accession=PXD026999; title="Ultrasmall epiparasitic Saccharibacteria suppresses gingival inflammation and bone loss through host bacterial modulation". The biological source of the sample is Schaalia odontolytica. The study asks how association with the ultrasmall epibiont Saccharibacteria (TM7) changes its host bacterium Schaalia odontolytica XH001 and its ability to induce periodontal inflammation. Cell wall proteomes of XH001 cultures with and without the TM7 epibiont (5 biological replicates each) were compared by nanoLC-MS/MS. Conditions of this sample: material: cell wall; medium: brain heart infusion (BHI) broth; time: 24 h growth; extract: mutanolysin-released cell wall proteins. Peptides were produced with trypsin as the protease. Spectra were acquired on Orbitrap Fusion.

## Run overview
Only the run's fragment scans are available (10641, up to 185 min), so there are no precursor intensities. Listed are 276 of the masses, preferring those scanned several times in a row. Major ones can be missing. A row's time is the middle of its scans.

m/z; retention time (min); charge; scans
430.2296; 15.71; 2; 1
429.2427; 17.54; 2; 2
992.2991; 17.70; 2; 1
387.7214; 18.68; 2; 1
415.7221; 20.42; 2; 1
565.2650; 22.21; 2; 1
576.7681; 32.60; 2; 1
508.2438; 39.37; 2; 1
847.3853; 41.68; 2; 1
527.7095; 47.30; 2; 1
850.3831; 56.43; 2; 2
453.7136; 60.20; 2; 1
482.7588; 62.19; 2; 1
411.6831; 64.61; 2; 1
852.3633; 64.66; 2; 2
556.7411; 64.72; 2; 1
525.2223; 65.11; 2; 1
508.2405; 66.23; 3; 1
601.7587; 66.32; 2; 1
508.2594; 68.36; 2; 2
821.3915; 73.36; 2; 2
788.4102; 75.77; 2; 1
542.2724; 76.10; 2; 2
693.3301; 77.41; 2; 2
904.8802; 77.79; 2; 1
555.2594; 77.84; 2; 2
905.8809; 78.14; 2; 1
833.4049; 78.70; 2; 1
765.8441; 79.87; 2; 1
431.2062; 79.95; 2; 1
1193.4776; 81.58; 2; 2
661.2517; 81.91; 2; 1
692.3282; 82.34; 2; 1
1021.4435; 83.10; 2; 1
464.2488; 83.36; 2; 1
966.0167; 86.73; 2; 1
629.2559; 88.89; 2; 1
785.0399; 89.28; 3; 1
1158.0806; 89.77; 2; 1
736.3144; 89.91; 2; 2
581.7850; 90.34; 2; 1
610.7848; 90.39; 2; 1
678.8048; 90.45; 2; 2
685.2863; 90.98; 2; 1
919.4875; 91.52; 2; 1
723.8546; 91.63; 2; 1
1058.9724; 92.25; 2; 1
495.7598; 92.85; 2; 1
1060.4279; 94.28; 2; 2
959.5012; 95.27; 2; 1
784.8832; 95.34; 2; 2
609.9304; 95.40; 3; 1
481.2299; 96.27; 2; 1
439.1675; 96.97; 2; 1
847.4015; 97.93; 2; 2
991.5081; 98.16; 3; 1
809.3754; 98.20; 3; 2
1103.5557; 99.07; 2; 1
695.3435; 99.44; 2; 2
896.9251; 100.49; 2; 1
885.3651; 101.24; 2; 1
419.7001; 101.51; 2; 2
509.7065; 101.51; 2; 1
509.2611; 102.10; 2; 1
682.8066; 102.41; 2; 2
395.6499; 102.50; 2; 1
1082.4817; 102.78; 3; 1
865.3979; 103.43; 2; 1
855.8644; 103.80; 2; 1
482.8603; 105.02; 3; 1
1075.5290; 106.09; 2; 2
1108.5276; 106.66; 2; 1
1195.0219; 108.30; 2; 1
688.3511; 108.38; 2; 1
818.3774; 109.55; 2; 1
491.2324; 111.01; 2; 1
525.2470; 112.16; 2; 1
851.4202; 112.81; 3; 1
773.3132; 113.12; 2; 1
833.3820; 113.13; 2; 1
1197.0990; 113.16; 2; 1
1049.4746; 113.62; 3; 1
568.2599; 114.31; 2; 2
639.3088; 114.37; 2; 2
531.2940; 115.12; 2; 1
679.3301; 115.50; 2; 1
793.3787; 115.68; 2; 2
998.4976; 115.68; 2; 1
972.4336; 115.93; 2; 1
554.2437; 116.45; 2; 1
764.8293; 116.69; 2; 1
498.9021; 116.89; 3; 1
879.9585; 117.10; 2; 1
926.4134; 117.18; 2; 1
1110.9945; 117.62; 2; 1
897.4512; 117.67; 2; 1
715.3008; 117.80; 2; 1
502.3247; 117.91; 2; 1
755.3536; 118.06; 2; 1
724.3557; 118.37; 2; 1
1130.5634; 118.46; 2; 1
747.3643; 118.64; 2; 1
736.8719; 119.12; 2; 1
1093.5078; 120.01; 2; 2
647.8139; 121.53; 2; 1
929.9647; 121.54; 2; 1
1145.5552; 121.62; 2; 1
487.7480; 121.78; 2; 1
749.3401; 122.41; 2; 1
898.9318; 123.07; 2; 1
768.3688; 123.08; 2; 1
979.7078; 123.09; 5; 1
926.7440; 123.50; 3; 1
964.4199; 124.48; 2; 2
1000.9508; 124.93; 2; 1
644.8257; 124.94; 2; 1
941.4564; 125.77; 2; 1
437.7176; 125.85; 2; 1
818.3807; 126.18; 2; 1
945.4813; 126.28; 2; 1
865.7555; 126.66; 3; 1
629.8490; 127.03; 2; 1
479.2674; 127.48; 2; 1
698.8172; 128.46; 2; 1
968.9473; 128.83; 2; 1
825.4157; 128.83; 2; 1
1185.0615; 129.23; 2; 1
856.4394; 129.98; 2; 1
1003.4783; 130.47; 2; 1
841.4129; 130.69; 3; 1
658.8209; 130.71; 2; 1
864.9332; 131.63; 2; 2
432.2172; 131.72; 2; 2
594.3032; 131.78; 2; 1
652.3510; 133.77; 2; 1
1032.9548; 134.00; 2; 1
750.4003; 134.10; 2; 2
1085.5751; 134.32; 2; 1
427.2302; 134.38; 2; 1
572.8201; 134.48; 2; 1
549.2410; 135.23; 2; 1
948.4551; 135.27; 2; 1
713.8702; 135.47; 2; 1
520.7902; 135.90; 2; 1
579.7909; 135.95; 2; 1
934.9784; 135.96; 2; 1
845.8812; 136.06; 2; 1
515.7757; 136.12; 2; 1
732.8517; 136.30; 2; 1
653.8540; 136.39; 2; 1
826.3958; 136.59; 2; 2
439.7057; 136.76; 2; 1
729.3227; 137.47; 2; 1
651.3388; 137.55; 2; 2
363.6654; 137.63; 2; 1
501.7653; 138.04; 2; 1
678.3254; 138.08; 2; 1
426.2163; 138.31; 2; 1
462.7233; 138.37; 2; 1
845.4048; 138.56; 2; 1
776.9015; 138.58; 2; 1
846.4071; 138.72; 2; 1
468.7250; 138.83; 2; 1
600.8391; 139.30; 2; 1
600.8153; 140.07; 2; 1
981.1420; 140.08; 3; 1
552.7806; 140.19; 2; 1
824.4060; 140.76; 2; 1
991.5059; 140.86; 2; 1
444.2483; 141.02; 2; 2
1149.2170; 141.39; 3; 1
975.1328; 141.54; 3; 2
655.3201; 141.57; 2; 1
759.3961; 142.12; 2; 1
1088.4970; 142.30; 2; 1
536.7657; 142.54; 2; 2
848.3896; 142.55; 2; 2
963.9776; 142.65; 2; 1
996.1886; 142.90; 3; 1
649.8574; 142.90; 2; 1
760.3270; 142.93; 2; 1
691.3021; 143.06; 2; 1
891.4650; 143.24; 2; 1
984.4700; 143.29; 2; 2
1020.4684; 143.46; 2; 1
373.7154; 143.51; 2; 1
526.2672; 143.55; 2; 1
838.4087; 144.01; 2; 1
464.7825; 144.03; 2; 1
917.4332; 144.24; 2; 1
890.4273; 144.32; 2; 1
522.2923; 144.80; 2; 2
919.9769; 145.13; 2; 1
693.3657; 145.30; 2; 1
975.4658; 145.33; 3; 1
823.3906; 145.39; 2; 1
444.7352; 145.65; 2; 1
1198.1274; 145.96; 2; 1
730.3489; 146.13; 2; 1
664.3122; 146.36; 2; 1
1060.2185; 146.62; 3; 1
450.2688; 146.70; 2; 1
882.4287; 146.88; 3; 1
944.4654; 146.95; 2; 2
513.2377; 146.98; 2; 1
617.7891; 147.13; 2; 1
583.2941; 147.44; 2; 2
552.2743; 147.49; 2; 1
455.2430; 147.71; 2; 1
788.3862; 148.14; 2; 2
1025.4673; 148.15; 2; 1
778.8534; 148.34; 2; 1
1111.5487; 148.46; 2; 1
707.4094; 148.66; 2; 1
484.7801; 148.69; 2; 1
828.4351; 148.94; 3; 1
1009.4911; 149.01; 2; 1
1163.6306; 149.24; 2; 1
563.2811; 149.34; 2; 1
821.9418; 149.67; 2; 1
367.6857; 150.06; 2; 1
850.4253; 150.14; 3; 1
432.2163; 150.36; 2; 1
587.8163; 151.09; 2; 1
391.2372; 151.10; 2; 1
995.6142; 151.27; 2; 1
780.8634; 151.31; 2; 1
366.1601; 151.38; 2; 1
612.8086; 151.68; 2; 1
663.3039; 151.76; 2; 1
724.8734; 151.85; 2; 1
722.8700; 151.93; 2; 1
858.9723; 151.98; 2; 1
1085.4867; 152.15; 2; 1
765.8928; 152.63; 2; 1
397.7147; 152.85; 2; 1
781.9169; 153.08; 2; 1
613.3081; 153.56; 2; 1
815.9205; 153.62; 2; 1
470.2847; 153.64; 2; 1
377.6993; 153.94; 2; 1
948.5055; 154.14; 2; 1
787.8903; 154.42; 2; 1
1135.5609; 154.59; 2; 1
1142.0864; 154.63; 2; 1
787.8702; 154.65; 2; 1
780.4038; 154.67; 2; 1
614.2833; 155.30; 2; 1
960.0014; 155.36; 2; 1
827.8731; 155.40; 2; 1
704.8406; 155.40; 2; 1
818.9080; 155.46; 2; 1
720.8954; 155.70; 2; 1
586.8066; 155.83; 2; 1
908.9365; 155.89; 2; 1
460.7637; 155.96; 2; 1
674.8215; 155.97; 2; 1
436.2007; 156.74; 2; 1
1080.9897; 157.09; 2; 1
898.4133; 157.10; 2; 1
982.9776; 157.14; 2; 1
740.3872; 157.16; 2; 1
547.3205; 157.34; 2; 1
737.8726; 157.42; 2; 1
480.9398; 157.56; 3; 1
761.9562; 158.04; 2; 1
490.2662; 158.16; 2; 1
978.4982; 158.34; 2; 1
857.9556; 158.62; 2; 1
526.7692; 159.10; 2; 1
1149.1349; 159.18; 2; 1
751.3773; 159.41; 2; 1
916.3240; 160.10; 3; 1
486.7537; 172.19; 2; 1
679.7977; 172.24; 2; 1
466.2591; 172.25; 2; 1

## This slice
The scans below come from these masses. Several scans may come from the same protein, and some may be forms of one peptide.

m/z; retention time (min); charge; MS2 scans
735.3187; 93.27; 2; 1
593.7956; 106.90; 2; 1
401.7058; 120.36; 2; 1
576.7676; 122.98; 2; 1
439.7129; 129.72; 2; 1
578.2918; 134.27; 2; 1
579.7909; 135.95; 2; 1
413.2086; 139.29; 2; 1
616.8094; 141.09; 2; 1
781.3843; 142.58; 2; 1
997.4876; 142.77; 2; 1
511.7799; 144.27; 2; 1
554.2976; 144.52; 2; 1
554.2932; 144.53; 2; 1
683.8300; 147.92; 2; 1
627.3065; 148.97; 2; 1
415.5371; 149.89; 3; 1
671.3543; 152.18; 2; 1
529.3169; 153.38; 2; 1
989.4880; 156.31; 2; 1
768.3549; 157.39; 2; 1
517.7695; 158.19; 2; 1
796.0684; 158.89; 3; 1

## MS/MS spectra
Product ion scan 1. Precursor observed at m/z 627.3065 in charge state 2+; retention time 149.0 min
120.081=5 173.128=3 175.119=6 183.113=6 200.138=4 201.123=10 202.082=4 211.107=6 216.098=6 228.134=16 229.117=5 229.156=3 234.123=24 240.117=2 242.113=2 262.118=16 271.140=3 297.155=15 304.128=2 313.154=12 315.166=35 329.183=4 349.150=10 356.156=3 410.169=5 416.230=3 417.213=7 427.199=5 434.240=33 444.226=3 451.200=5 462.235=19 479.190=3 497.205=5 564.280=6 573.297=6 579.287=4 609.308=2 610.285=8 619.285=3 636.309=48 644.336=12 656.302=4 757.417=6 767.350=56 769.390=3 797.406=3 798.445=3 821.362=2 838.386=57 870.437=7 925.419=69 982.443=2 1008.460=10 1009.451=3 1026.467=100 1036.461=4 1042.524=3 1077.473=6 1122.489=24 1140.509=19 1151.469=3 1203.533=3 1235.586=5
Candidate: INTSAMGQFER
Match confidence: highly likely
Source protein: Fe-S cluster assembly protein SufB (APY09_07420, A0A0V8RQE3)
Fragment matches: 120.081: F immonium, 175.119: y1, 200.138: a2, 211.107: b2-NH3, 216.098: internal NT, 228.134: b2, 329.183: b3, 579.287: y4, 619.285: y5-NH3, 636.309: y5, 767.350: y6, 821.362: y7-NH3, 838.386: y7, 925.419: y8, 1008.460: y9-H2O, 1026.467: y9, 1122.489: y10-H2O, 1140.509: y10

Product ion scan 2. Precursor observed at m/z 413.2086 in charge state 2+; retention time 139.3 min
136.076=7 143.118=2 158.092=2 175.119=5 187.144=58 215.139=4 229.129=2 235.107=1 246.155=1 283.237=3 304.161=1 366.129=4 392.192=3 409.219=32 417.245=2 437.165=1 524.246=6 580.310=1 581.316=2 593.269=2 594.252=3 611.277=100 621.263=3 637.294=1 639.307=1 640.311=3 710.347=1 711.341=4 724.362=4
Candidate: TISDYAR
Match confidence: almost certain
Source protein: Alpha-1,4 glucan phosphorylase (APY09_05300, A0A0V8RS05)
Fragment matches: 136.076: Y immonium, 158.092: y1-NH3, 175.119: y1, 187.144: a2, 215.139: b2, 229.129: y2-NH3, 235.107: internal YA, 246.155: y2, 366.129: internal SDY, 392.192: y3-NH3, 409.219: y3, 437.165: internal SDYA, 524.246: y4, 593.269: y5-H2O, 594.252: y5-NH3, 611.277: y5, 724.362: y6

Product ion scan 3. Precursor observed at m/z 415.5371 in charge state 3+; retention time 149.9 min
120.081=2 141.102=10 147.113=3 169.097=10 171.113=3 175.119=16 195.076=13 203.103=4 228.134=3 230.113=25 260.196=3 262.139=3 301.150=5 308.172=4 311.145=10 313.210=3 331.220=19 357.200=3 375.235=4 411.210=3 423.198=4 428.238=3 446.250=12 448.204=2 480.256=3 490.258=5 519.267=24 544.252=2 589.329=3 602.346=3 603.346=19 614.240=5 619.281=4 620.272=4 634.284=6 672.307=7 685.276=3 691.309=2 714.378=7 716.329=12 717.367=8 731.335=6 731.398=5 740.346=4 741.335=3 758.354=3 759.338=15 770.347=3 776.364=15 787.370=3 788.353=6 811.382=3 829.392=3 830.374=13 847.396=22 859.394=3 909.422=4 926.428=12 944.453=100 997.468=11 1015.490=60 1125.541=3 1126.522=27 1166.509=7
Candidate: TQAPASGADDRR
Match confidence: almost certain
Source protein: Fe-S cluster assembly protein SufB (APY09_07420, A0A0V8RQE3)
Fragment matches: 141.102: internal AP-CO, 169.097: internal AP, 175.119: y1, 230.113: b2, 301.150: b3, 313.210: y2-H2O, 331.220: y2, 428.238: y3-H2O, 446.250: y3, 544.252: y4-NH3, 672.307: y6-NH3, 758.354: y7-H2O, 759.338: y7-NH3, 776.364: y7, 829.392: y8-H2O, 830.374: y8-NH3, 847.396: y8, 944.453: y9, 1015.490: y10, 1125.541: y11-H2O, 1126.522: y11-NH3

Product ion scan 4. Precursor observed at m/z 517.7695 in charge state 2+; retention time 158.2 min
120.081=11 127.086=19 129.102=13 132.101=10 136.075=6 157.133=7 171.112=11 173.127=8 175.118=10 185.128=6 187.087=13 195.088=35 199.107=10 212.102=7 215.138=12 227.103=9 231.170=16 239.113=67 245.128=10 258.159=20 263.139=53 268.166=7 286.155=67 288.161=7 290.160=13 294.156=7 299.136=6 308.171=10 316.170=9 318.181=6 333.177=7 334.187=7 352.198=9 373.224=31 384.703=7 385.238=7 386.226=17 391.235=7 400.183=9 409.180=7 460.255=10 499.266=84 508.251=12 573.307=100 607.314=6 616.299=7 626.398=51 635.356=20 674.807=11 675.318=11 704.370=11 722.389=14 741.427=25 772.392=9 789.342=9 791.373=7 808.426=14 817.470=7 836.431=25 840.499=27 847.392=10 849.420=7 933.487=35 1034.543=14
Candidate: TPNSPFKPF
Match confidence: almost certain
Source protein: DNA topoisomerase (ATP-hydrolyzing) (FOC40_05340, A0A857A7U5)
Fragment matches: 120.081: F immonium, 171.112: a2, 199.107: b2, 245.128: y2-H2O, 263.139: y2, 299.136: internal PNS, 318.181: y5++, 373.224: y3-H2O, 391.235: y3, 400.183: b4, 460.255: internal SPFK, 635.356: y5, 704.370: y6-H2O, 722.389: y6, 772.392: b7, 836.431: y7, 933.487: y8

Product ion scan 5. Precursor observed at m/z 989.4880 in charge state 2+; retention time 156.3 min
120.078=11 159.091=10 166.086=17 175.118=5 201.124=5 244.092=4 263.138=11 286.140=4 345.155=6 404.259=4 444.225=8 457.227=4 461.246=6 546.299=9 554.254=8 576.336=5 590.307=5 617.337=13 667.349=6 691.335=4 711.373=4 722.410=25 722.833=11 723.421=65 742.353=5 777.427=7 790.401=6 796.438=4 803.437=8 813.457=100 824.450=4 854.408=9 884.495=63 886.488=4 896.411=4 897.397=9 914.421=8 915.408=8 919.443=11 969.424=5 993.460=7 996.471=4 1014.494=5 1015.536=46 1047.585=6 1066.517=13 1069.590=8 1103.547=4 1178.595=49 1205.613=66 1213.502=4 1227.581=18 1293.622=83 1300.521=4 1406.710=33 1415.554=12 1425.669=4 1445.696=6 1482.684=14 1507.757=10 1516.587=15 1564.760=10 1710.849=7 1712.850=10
Candidate: GLDQGTIDYMAPVAGNTVR
Match confidence: almost certain
Source protein: Alpha-1,4 glucan phosphorylase (APY09_05300, A0A0V8RS05)
Fragment matches: 175.118: y1, 201.124: internal TV, 244.092: internal DQ, 286.140: b3, 546.299: y5, 554.254: b6-H2O, 617.337: y6, 796.438: y8-NH3, 813.457: y8, 884.495: y9, 1015.536: y10, 1178.595: y11, 1293.622: y12, 1406.710: y13, 1507.757: y14

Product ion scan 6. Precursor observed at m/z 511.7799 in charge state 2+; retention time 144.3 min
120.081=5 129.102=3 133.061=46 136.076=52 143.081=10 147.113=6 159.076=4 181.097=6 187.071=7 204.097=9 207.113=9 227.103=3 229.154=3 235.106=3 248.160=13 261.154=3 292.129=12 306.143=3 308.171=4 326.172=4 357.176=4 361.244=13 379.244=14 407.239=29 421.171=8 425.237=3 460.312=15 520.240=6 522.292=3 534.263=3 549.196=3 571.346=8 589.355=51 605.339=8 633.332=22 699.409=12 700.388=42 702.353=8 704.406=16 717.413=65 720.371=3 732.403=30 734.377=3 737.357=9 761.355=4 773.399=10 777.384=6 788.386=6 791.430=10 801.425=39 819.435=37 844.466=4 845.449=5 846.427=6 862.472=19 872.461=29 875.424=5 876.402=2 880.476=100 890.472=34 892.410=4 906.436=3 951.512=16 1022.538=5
Candidate: AAYQEVLTK
Match confidence: almost certain
Source protein: Peptide methionine sulfoxide reductase MsrA (msrA, A0A0V8RXR3)
Fragment matches: 129.102: y1-H2O, 136.076: Y immonium, 143.081: b2, 147.113: y1, 207.113: internal AY-CO, 235.106: internal AY, 248.160: y2, 292.129: internal YQ, 306.143: b3, 357.176: internal QEV, 361.244: y3, 421.171: internal YQE, 460.312: y4, 520.240: internal YQEV, 571.346: y5-H2O, 589.355: y5, 699.409: y6-H2O, 700.388: y6-NH3, 717.413: y6, 862.472: y7-H2O, 880.476: y7, 951.512: y8

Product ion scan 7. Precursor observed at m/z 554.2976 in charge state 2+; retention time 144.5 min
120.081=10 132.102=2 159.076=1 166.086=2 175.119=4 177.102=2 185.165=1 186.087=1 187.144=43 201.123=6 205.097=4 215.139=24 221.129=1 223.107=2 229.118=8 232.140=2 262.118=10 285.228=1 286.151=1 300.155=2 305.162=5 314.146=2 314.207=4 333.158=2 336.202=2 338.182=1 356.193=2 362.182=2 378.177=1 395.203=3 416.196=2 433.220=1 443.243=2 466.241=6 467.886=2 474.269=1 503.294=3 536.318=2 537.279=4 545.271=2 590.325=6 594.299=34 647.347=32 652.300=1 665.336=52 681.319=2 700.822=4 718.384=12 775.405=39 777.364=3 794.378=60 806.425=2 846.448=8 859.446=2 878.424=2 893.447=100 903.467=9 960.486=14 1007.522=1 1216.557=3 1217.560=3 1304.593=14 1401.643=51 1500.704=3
Candidate: TIVEAGAAYGR
Match confidence: highly likely
Source protein: Arginine--tRNA ligase (argS, A0A2I1HXZ8)
Fragment matches: 175.119: y1, 187.144: a2, 201.123: internal VE-CO, 215.139: b2, 229.118: internal VE, 232.140: y2, 300.155: internal VEA, 314.207: b3, 378.177: y3-NH3, 395.203: y3, 466.241: y4, 537.279: y5, 594.299: y6, 665.336: y7, 794.378: y8, 893.447: y9

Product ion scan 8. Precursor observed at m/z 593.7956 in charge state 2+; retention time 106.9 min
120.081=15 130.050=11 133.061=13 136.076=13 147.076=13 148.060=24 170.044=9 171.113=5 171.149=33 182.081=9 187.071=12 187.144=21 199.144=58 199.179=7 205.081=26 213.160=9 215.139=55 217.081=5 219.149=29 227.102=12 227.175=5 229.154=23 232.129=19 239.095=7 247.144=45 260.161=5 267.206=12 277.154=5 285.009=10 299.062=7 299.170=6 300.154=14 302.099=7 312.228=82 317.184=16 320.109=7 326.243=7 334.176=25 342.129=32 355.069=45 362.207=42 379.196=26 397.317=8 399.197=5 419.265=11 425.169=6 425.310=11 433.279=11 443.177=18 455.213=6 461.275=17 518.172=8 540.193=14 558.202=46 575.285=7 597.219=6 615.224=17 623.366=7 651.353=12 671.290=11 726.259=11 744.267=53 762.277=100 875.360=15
Candidate: VVILPEDTDGE
Match confidence: highly likely
Source protein: Single-stranded DNA-binding protein (APY09_02620, A0A0V8RYY9)
Fragment matches: 130.050: y1-H2O, 148.060: y1, 171.149: a2, 187.071: y2-H2O, 199.144: b2, 205.081: y2, 302.099: y3-H2O, 312.228: b3, 320.109: y3, 326.243: internal VIL, 342.129: internal PED, 397.317: a4, 425.310: b4, 443.177: internal PEDT, 455.213: internal LPED, 518.172: y5-H2O, 558.202: internal PEDTD, 615.224: internal PEDTDG, 744.267: y7-H2O, 762.277: y7, 875.360: y8

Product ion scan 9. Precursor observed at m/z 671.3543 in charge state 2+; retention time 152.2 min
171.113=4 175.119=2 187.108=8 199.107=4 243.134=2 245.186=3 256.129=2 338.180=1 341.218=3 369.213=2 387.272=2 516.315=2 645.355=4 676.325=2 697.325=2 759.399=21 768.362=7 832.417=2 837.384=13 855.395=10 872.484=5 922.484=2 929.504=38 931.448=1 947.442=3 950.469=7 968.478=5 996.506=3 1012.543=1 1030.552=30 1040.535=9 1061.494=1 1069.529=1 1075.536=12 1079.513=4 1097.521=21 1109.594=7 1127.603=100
Candidate: DVPTGINEEIVR
Match confidence: almost certain
Source protein: Fe-S cluster assembly protein SufB (APY09_07420, A0A0V8RQE3)
Fragment matches: 171.113: internal GI, 175.119: y1, 187.108: a2, 199.107: internal PT, 243.134: internal EI, 256.129: internal PTG, 369.213: internal PTGI, 387.272: y3, 516.315: y4, 645.355: y5, 759.399: y6, 872.484: y7, 929.504: y8, 1012.543: y9-H2O, 1030.552: y9, 1109.594: y10-H2O, 1127.603: y10

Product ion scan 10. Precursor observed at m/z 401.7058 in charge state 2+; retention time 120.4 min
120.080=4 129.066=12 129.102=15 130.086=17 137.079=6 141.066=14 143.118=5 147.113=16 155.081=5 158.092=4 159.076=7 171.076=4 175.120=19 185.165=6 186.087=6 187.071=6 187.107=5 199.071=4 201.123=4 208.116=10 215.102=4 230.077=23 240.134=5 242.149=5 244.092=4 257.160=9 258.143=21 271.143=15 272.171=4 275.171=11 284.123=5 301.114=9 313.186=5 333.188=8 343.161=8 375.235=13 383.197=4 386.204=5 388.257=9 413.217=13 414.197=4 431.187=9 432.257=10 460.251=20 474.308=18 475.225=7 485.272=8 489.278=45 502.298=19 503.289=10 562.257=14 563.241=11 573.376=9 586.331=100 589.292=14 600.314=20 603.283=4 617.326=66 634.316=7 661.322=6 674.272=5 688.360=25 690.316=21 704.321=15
Candidate: GGADNLQK
Match confidence: almost certain
Source protein: ESAT-6-like protein (APY09_04235, A0A0V8RZQ1)
Fragment matches: 129.102: y1-H2O, 130.086: y1-NH3, 147.113: y1, 158.092: a3, 186.087: b3, 244.092: internal GAD, 257.160: y2-H2O, 258.143: y2-NH3, 275.171: y2, 301.114: b4, 343.161: internal DNL, 388.257: y3, 414.197: internal ADNL, 485.272: y4-NH3, 502.298: y4, 617.326: y5, 688.360: y6

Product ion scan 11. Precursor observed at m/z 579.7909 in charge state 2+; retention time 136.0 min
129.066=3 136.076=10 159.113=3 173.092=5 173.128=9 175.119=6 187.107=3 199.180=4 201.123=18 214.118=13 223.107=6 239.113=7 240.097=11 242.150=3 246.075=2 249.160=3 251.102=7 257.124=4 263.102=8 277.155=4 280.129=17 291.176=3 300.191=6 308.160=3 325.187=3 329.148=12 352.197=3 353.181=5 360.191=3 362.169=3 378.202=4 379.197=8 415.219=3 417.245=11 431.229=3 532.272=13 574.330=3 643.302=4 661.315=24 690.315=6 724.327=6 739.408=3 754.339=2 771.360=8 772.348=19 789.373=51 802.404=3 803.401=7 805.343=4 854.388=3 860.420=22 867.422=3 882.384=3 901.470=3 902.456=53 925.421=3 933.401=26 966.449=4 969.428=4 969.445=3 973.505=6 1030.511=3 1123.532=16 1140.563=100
Candidate: QQIQEDLER
Match confidence: almost certain
Source protein: Fe-S cluster assembly protein SufB (APY09_07420, A0A0V8RQE3)
Fragment matches: 175.119: y1, 239.113: b2-H2O, 240.097: b2-NH3, 257.124: b2, 352.197: b3-H2O, 353.181: b3-NH3, 417.245: y3, 532.272: y4, 643.302: y5-H2O, 661.315: y5, 724.327: b6-H2O, 771.360: y6-H2O, 772.348: y6-NH3, 789.373: y6, 902.456: y7, 966.449: b8-H2O, 1030.511: y8

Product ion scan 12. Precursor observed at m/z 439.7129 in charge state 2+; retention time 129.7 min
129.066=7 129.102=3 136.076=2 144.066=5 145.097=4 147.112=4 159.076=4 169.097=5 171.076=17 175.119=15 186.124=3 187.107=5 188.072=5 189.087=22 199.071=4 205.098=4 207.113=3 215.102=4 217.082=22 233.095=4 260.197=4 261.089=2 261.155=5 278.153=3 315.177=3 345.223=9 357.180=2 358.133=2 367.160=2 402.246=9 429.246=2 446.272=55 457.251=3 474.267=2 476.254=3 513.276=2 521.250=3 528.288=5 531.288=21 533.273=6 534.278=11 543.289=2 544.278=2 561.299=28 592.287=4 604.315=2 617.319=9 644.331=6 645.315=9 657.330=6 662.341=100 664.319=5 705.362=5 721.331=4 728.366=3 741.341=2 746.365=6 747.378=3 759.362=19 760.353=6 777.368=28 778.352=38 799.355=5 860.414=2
Candidate: TDTDTGLR
Match confidence: almost certain
Source protein: Fe-S cluster assembly protein SufB (APY09_07420, A0A0V8RQE3)
Fragment matches: 159.076: internal TG, 175.119: y1, 189.087: a2, 199.071: b2-H2O, 217.082: b2, 345.223: y3, 429.246: y4-NH3, 446.272: y4, 543.289: y5-H2O, 561.299: y5, 644.331: y6-H2O, 645.315: y6-NH3, 662.341: y6, 759.362: y7-H2O, 760.353: y7-NH3, 777.368: y7

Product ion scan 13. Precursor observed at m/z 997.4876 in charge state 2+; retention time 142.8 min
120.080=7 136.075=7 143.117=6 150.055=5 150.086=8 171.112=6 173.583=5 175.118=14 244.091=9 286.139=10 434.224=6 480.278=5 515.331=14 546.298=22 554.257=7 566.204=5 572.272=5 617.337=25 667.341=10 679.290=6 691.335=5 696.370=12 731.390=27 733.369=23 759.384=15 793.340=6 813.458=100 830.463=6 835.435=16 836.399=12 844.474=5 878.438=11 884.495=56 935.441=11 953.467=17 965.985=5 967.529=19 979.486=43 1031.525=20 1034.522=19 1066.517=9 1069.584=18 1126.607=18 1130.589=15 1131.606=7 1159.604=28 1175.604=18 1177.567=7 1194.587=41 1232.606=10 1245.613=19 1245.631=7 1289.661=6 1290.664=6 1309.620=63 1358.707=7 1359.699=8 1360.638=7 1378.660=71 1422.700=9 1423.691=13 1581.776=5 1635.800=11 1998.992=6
Compared with scan 5, this peptide measures about 16.00 Da heavier. The peaks in common include scan 5's b3, y1, y5, y6, y8 and y9. Shifted by that mass: scan 5's y10 to 1031.525, y11 to 1194.587, y12 to 1309.620, y13 to 1422.700.
Candidate: GLDQGTIDYM[+15.9949]APVAGNTVR
Match confidence: almost certain
Source protein: Alpha-1,4 glucan phosphorylase (APY09_05300, A0A0V8RS05)
Fragment matches: 136.075: Y immonium, 143.117: a2, 171.112: b2, 175.118: y1, 244.091: internal DQ, 286.139: b3, 546.298: y5, 554.257: b6-H2O, 572.272: b6, 617.337: y6, 667.341: b7-H2O, 813.458: y8, 884.495: y9, 967.529: y10-CH4SO, 1031.525: y10, 1130.589: y11-CH4SO, 1177.567: y11-NH3, 1194.587: y11, 1245.613: y12-CH4SO, 1309.620: y12, 1358.707: y13-CH4SO, 1359.699: y13-CH4SO iso1, 1422.700: y13, 1423.691: y13 iso1

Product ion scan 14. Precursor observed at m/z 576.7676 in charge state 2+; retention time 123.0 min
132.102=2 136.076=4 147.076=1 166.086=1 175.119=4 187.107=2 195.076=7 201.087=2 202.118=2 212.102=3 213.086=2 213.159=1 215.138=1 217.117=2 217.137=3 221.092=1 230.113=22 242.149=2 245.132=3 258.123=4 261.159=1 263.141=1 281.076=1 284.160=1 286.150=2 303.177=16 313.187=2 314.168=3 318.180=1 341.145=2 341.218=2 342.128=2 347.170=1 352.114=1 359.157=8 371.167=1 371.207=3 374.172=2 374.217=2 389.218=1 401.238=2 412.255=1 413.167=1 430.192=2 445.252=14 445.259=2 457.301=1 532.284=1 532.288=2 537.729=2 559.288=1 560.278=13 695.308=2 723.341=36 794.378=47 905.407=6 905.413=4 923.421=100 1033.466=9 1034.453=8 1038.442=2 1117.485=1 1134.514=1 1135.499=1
Candidate: TQEAYDAAQR
Match confidence: almost certain
Source protein: ESAT-6-like protein (APY09_04235, A0A0V8RZQ1)
Fragment matches: 136.076: Y immonium, 175.119: y1, 201.087: internal EA, 202.118: a2, 212.102: b2-H2O, 213.086: b2-NH3, 230.113: b2, 286.150: y2-NH3, 303.177: y2, 341.145: b3-H2O, 342.128: b3-NH3, 359.157: b3, 374.217: y3, 413.167: b4-NH3, 430.192: b4, 445.252: y4, 560.278: y5, 723.341: y6, 794.378: y7, 905.413: y8-H2O, 923.421: y8, 1033.466: y9-H2O, 1034.453: y9-NH3

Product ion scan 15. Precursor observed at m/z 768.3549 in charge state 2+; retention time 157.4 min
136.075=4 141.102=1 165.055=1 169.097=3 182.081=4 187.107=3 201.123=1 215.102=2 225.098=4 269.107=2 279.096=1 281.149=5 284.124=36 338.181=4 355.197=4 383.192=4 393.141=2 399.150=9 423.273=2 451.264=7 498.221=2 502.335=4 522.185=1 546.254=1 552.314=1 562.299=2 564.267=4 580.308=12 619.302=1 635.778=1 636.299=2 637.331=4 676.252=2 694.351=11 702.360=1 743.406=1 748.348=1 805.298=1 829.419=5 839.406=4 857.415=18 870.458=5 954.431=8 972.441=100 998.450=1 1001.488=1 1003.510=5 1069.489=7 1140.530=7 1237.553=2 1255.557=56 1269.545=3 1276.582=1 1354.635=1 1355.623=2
Candidate: HSILEGGYDPADVY
Match confidence: almost certain
Source protein: Alpha-1,4 glucan phosphorylase (APY09_05300, A0A0V8RS05)
Fragment matches: 136.075: Y immonium, 141.102: internal PA-CO, 169.097: internal PA, 182.081: y1, 187.107: internal DV-CO, 201.123: internal SI, 215.102: internal DV, 225.098: b2, 279.096: internal YD, 281.149: y2, 284.124: internal DPA, 338.181: b3, 383.192: internal PADV, 393.141: internal GGYD, 399.150: internal DPAD, 423.273: a4, 451.264: b4, 546.254: y5-H2O, 552.314: a5, 562.299: b5-H2O, 564.267: y5, 580.308: b5, 637.331: b6, 694.351: b7, 829.419: a8, 839.406: b8-H2O, 857.415: b8, 954.431: b9-H2O, 972.441: b9, 1069.489: b10, 1140.530: b11, 1237.553: b12-H2O, 1255.557: b12, 1354.635: b13

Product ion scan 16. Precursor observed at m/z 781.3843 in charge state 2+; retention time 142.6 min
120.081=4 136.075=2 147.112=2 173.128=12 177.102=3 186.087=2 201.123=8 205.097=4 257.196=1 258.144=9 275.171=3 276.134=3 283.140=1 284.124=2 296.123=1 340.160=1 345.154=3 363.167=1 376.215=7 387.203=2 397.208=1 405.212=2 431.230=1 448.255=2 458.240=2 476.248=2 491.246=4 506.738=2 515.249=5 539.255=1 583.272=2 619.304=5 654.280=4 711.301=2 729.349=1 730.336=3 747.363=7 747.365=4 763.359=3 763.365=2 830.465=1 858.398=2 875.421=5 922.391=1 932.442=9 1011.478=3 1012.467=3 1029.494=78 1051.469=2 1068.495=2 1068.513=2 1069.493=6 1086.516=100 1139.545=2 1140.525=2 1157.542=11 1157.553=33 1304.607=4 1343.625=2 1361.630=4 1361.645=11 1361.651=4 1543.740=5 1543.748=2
Candidate: SIGFAGPGQQQDTGAK
Match confidence: almost certain
Source protein: Fe-S cluster assembly protein SufB (APY09_07420, A0A0V8RQE3)
Fragment matches: 120.081: F immonium, 147.112: y1, 173.128: a2, 177.102: internal GF-CO, 186.087: internal GQ, 201.123: b2, 205.097: internal GF, 258.144: b3, 275.171: y3, 276.134: internal GFA, 283.140: internal PGQ, 340.160: internal GPGQ, 376.215: y4, 387.203: b4-H2O, 405.212: b4, 448.255: a5, 458.240: b5-H2O, 476.248: b5, 491.246: y5, 506.738: y10-NH3++, 515.249: y10++, 539.255: internal PGQQQ, 619.304: y6, 654.280: internal PGQQQD, 729.349: y7-H2O, 730.336: y7-NH3, 747.363: y7, 858.398: y8-NH3, 875.421: y8, 932.442: y9, 1011.478: y10-H2O, 1012.467: y10-NH3, 1029.494: y10, 1068.513: y11-H2O, 1069.493: y11-NH3, 1086.516: y11, 1139.545: y12-H2O, 1140.525: y12-NH3, 1157.553: y12, 1343.625: y14-H2O, 1361.645: y14

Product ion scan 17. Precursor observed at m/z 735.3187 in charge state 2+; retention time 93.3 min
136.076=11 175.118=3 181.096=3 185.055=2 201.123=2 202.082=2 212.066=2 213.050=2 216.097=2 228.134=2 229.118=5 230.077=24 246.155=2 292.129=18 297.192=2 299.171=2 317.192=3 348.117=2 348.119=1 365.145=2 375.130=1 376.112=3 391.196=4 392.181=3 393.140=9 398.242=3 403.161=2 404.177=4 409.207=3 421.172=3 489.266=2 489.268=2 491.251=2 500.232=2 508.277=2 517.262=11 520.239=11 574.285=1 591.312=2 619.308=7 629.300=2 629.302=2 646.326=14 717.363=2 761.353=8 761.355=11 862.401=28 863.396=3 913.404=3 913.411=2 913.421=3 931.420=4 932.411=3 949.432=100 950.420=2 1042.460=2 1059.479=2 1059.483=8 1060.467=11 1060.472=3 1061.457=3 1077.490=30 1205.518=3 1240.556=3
Candidate: DNYQSTDQSNAAR
Match confidence: almost certain
Source protein: ESAT-6-like protein (APY09_04235, A0A0V8RZQ1)
Fragment matches: 136.076: Y immonium, 175.118: y1, 202.082: a2, 212.066: b2-H2O, 213.050: b2-NH3, 216.097: internal QS, 230.077: b2, 246.155: y2, 292.129: internal YQ, 317.192: y3, 365.145: a3, 375.130: b3-H2O, 376.112: b3-NH3, 393.140: b3, 629.300: y6-NH3, 646.326: y6, 761.353: y7, 862.401: y8, 863.396: y8 iso1, 931.420: y9-H2O, 932.411: y9-NH3, 949.432: y9, 1059.483: y10-H2O, 1060.467: y10-NH3, 1077.490: y10, 1240.556: y11

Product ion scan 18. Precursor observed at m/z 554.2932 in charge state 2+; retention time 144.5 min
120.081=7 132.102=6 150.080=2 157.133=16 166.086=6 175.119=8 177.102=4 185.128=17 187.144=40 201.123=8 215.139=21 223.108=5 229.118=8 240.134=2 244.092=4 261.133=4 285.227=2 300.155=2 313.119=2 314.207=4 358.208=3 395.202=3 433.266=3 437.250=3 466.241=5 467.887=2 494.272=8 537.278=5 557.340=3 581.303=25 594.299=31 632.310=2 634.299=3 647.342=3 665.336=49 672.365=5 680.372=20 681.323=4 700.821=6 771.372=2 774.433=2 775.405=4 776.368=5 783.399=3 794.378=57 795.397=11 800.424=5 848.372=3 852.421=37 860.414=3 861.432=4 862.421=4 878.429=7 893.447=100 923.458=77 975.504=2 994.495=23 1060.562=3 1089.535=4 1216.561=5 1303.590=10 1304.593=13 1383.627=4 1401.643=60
The same precursor as scan 7 and at about the same time. Recurring here: that scan's y1, y3, y4, y5, y6, y7, y8 and y9.
Candidate: TIVEAGAAYGR
Match confidence: almost certain
Source protein: Arginine--tRNA ligase (argS, A0A2I1HXZ8)
Fragment matches: 175.119: y1, 187.144: a2, 201.123: internal VE-CO, 215.139: b2, 229.118: internal VE, 300.155: internal VEA, 314.207: b3, 395.202: y3, 466.241: y4, 537.278: y5, 594.299: y6, 665.336: y7, 776.368: y8-H2O, 794.378: y8, 893.447: y9

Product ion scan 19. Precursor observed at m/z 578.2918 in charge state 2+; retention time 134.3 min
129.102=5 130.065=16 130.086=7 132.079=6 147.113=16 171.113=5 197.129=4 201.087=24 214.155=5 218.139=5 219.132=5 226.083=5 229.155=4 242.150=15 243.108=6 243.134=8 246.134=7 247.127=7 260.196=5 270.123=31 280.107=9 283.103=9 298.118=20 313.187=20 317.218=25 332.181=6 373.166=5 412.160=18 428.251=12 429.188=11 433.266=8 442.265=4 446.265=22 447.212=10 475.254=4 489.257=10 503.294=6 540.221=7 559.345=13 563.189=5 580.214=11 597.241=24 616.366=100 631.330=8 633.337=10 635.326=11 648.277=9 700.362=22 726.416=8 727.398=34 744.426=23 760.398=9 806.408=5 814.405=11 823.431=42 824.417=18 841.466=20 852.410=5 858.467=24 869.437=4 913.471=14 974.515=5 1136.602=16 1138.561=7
Candidate: [-17.0265]-QWNQGLEGLK
Match confidence: almost certain
Source protein: ESAT-6-like protein (APY09_04235, A0A0V8RZQ1)
Fragment matches: 129.102: y1-H2O, 130.086: y1-NH3, 147.113: y1, 171.113: internal GL, 243.108: internal NQ, 243.134: internal LE, 260.196: y2, 270.123: a2, 280.107: b2-H2O, 298.118: b2, 317.218: y3, 412.160: b3, 428.251: y4-H2O, 429.188: internal WNQ, 446.265: y4, 540.221: b4, 559.345: y5, 580.214: b5-NH3, 597.241: b5, 616.366: y6, 726.416: y7-H2O, 727.398: y7-NH3, 744.426: y7, 858.467: y8

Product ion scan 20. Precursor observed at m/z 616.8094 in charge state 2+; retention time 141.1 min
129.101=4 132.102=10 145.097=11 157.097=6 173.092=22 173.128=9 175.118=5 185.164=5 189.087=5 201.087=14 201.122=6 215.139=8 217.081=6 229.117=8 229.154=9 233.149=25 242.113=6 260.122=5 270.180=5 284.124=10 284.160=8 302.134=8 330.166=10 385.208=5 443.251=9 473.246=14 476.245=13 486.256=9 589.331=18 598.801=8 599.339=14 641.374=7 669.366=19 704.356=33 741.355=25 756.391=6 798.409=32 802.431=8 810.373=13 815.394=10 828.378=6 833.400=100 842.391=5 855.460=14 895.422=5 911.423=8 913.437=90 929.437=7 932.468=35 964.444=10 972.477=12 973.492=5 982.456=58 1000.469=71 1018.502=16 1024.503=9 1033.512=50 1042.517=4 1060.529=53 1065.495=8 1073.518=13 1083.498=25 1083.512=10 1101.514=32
Candidate: ATSGRPVEDSTL
Match confidence: almost certain
Source protein: Alpha-1,4 glucan phosphorylase (APY09_05300, A0A0V8RS05)
Fragment matches: 132.102: y1, 145.097: a2, 173.092: b2, 189.087: internal TS, 201.122: internal VE-CO, 215.139: y2-H2O, 229.117: internal VE, 233.149: y2, 242.113: b3-H2O, 260.122: b3, 473.246: b5, 641.374: a7, 669.366: b7, 798.409: b8, 895.422: b9-H2O, 913.437: b9, 972.477: a10, 973.492: y9, 982.456: b10-H2O, 1000.469: b10, 1042.517: y10-H2O, 1060.529: y10, 1073.518: a11, 1083.512: b11-H2O, 1101.514: b11

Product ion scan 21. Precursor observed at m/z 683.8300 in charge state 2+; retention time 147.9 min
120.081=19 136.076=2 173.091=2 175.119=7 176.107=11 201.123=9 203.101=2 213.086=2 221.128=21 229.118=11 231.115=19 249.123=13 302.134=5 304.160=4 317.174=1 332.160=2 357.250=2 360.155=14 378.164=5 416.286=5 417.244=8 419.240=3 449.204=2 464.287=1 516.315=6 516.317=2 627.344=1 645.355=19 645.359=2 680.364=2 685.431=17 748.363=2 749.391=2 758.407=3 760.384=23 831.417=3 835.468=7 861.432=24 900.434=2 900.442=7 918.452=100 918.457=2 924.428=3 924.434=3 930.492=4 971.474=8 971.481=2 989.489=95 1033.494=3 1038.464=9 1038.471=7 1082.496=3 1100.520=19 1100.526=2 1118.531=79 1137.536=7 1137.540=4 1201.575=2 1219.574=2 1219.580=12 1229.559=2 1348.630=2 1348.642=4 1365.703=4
Candidate: FTEAGTDEVLER
Match confidence: almost certain
Source protein: Alpha-1,4 glucan phosphorylase (APY09_05300, A0A0V8RS05)
Fragment matches: 120.081: F immonium, 175.119: y1, 201.123: internal EV-CO, 221.128: a2, 229.118: internal EV, 231.115: b2-H2O, 249.123: b2, 302.134: internal TEA, 304.160: y2, 360.155: b3-H2O, 378.164: b3, 417.244: y3, 449.204: b4, 516.315: y4, 627.344: y5-H2O, 645.355: y5, 760.384: y6, 861.432: y7, 900.442: y8-H2O, 918.452: y8, 971.481: y9-H2O, 989.489: y9, 1100.520: y10-H2O, 1118.531: y10, 1201.575: y11-H2O, 1219.580: y11

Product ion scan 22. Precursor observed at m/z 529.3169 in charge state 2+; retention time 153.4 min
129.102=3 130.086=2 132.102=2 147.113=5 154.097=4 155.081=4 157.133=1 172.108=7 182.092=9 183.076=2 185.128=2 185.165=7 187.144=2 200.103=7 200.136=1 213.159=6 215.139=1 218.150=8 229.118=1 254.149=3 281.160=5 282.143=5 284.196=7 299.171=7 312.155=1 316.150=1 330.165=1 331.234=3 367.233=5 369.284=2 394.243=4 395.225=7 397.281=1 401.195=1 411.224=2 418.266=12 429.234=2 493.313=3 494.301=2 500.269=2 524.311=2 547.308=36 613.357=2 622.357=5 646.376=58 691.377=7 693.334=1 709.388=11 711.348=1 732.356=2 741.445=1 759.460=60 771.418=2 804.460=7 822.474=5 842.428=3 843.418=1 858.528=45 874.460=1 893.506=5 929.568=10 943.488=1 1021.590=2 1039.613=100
Candidate: QAVLVESLAK
Match confidence: almost certain
Source protein: DNA-binding protein HB1 (hup, A0A0V8RQ66)
Fragment matches: 129.102: y1-H2O, 130.086: y1-NH3, 147.113: y1, 157.133: internal LA-CO, 172.108: a2, 182.092: b2-H2O, 183.076: b2-NH3, 185.128: internal LA, 185.165: internal VL-CO, 200.103: b2, 213.159: internal VL, 218.150: y2, 229.118: internal VE, 281.160: b3-H2O, 282.143: b3-NH3, 284.196: internal AVL, 299.171: b3, 312.155: internal ESL-H2O, 316.150: internal VES, 330.165: internal ESL, 331.234: y3, 394.243: b4-H2O, 395.225: b4-NH3, 418.266: y4, 429.234: internal LVES, 493.313: b5-H2O, 494.301: b5-NH3, 547.308: y5, 622.357: b6-H2O, 646.376: y6, 709.388: b7-H2O, 741.445: y7-H2O, 759.460: y7, 822.474: b8-H2O, 858.528: y8, 893.506: b9-H2O, 929.568: y9

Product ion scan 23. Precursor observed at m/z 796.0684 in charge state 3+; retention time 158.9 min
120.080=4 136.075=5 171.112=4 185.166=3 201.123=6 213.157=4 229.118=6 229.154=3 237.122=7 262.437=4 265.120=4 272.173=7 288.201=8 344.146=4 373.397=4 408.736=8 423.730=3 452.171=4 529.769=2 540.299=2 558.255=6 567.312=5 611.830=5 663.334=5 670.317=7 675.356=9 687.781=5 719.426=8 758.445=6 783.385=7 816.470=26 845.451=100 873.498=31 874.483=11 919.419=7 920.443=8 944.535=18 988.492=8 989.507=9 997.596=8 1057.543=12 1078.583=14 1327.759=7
Candidate: ADDLAAADGIDSVEVAGPGFINIR
Match confidence: about even
Source protein: Arginine--tRNA ligase (argS, A0A2I1HXZ8), if the peptide is right
Fragment matches: 120.080: F immonium, 288.201: y2, 344.146: internal DDL, 408.736: y7++, 719.426: y6, 816.470: y7, 873.498: y8, 944.535: y9

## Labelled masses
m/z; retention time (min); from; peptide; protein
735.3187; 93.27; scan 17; DNYQSTDQSNAAR; ESAT-6-like protein (A0A0V8RZQ1)
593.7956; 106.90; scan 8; VVILPEDTDGE; Single-stranded DNA-binding protein (A0A0V8RYY9)
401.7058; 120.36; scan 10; GGADNLQK; ESAT-6-like protein (A0A0V8RZQ1)
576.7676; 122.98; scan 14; TQEAYDAAQR; ESAT-6-like protein (A0A0V8RZQ1)
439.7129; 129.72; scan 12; TDTDTGLR; Fe-S cluster assembly protein SufB (A0A0V8RQE3)
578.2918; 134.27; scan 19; [-17.0265]-QWNQGLEGLK; ESAT-6-like protein (A0A0V8RZQ1)
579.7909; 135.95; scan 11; QQIQEDLER; Fe-S cluster assembly protein SufB (A0A0V8RQE3)
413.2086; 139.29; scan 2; TISDYAR; Alpha-1,4 glucan phosphorylase (A0A0V8RS05)
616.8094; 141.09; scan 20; ATSGRPVEDSTL; Alpha-1,4 glucan phosphorylase (A0A0V8RS05)
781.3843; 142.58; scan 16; SIGFAGPGQQQDTGAK; Fe-S cluster assembly protein SufB (A0A0V8RQE3)
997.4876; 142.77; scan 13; GLDQGTIDYM[+15.9949]APVAGNTVR; Alpha-1,4 glucan phosphorylase (A0A0V8RS05)
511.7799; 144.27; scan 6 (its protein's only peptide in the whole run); AAYQEVLTK; msrA (rests on one peptide)
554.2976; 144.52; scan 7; TIVEAGAAYGR; argS
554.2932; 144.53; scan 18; TIVEAGAAYGR; argS
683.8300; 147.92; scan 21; FTEAGTDEVLER; Alpha-1,4 glucan phosphorylase (A0A0V8RS05)
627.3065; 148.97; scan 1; INTSAMGQFER; Fe-S cluster assembly protein SufB (A0A0V8RQE3)
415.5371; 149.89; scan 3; TQAPASGADDRR; Fe-S cluster assembly protein SufB (A0A0V8RQE3)
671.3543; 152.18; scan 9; DVPTGINEEIVR; Fe-S cluster assembly protein SufB (A0A0V8RQE3)
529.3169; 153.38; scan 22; QAVLVESLAK; hup
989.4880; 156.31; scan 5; GLDQGTIDYMAPVAGNTVR; Alpha-1,4 glucan phosphorylase (A0A0V8RS05)
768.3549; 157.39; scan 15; HSILEGGYDPADVY; Alpha-1,4 glucan phosphorylase (A0A0V8RS05)
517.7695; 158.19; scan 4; TPNSPFKPF; DNA topoisomerase (ATP-hydrolyzing) (A0A857A7U5)
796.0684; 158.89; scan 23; ADDLAAADGIDSVEVAGPGFINIR (uncertain); argS, if the peptide is right

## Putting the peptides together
- Scans 1, 3, 9, 11, 12 and 16: 6 peptides of Fe-S cluster assembly protein SufB (APY09_07420, A0A0V8RQE3). These scans cover residues 2-13, 39-50, 146-154, 160-167, 220-230 and 331-346 of its 481 residues.
- Scans 2, 5, 13, 15, 20 and 21: 5 peptides of Alpha-1,4 glucan phosphorylase (APY09_05300, A0A0V8RS05). These scans cover residues 15-26, 373-391, 473-484, 713-726 and 771-777 of its 788 residues.
- Scans 10, 14, 17 and 19: 4 peptides of ESAT-6-like protein (APY09_04235, A0A0V8RZQ1). These scans cover residues 19-26, 46-65 and 80-92 of its 93 residues.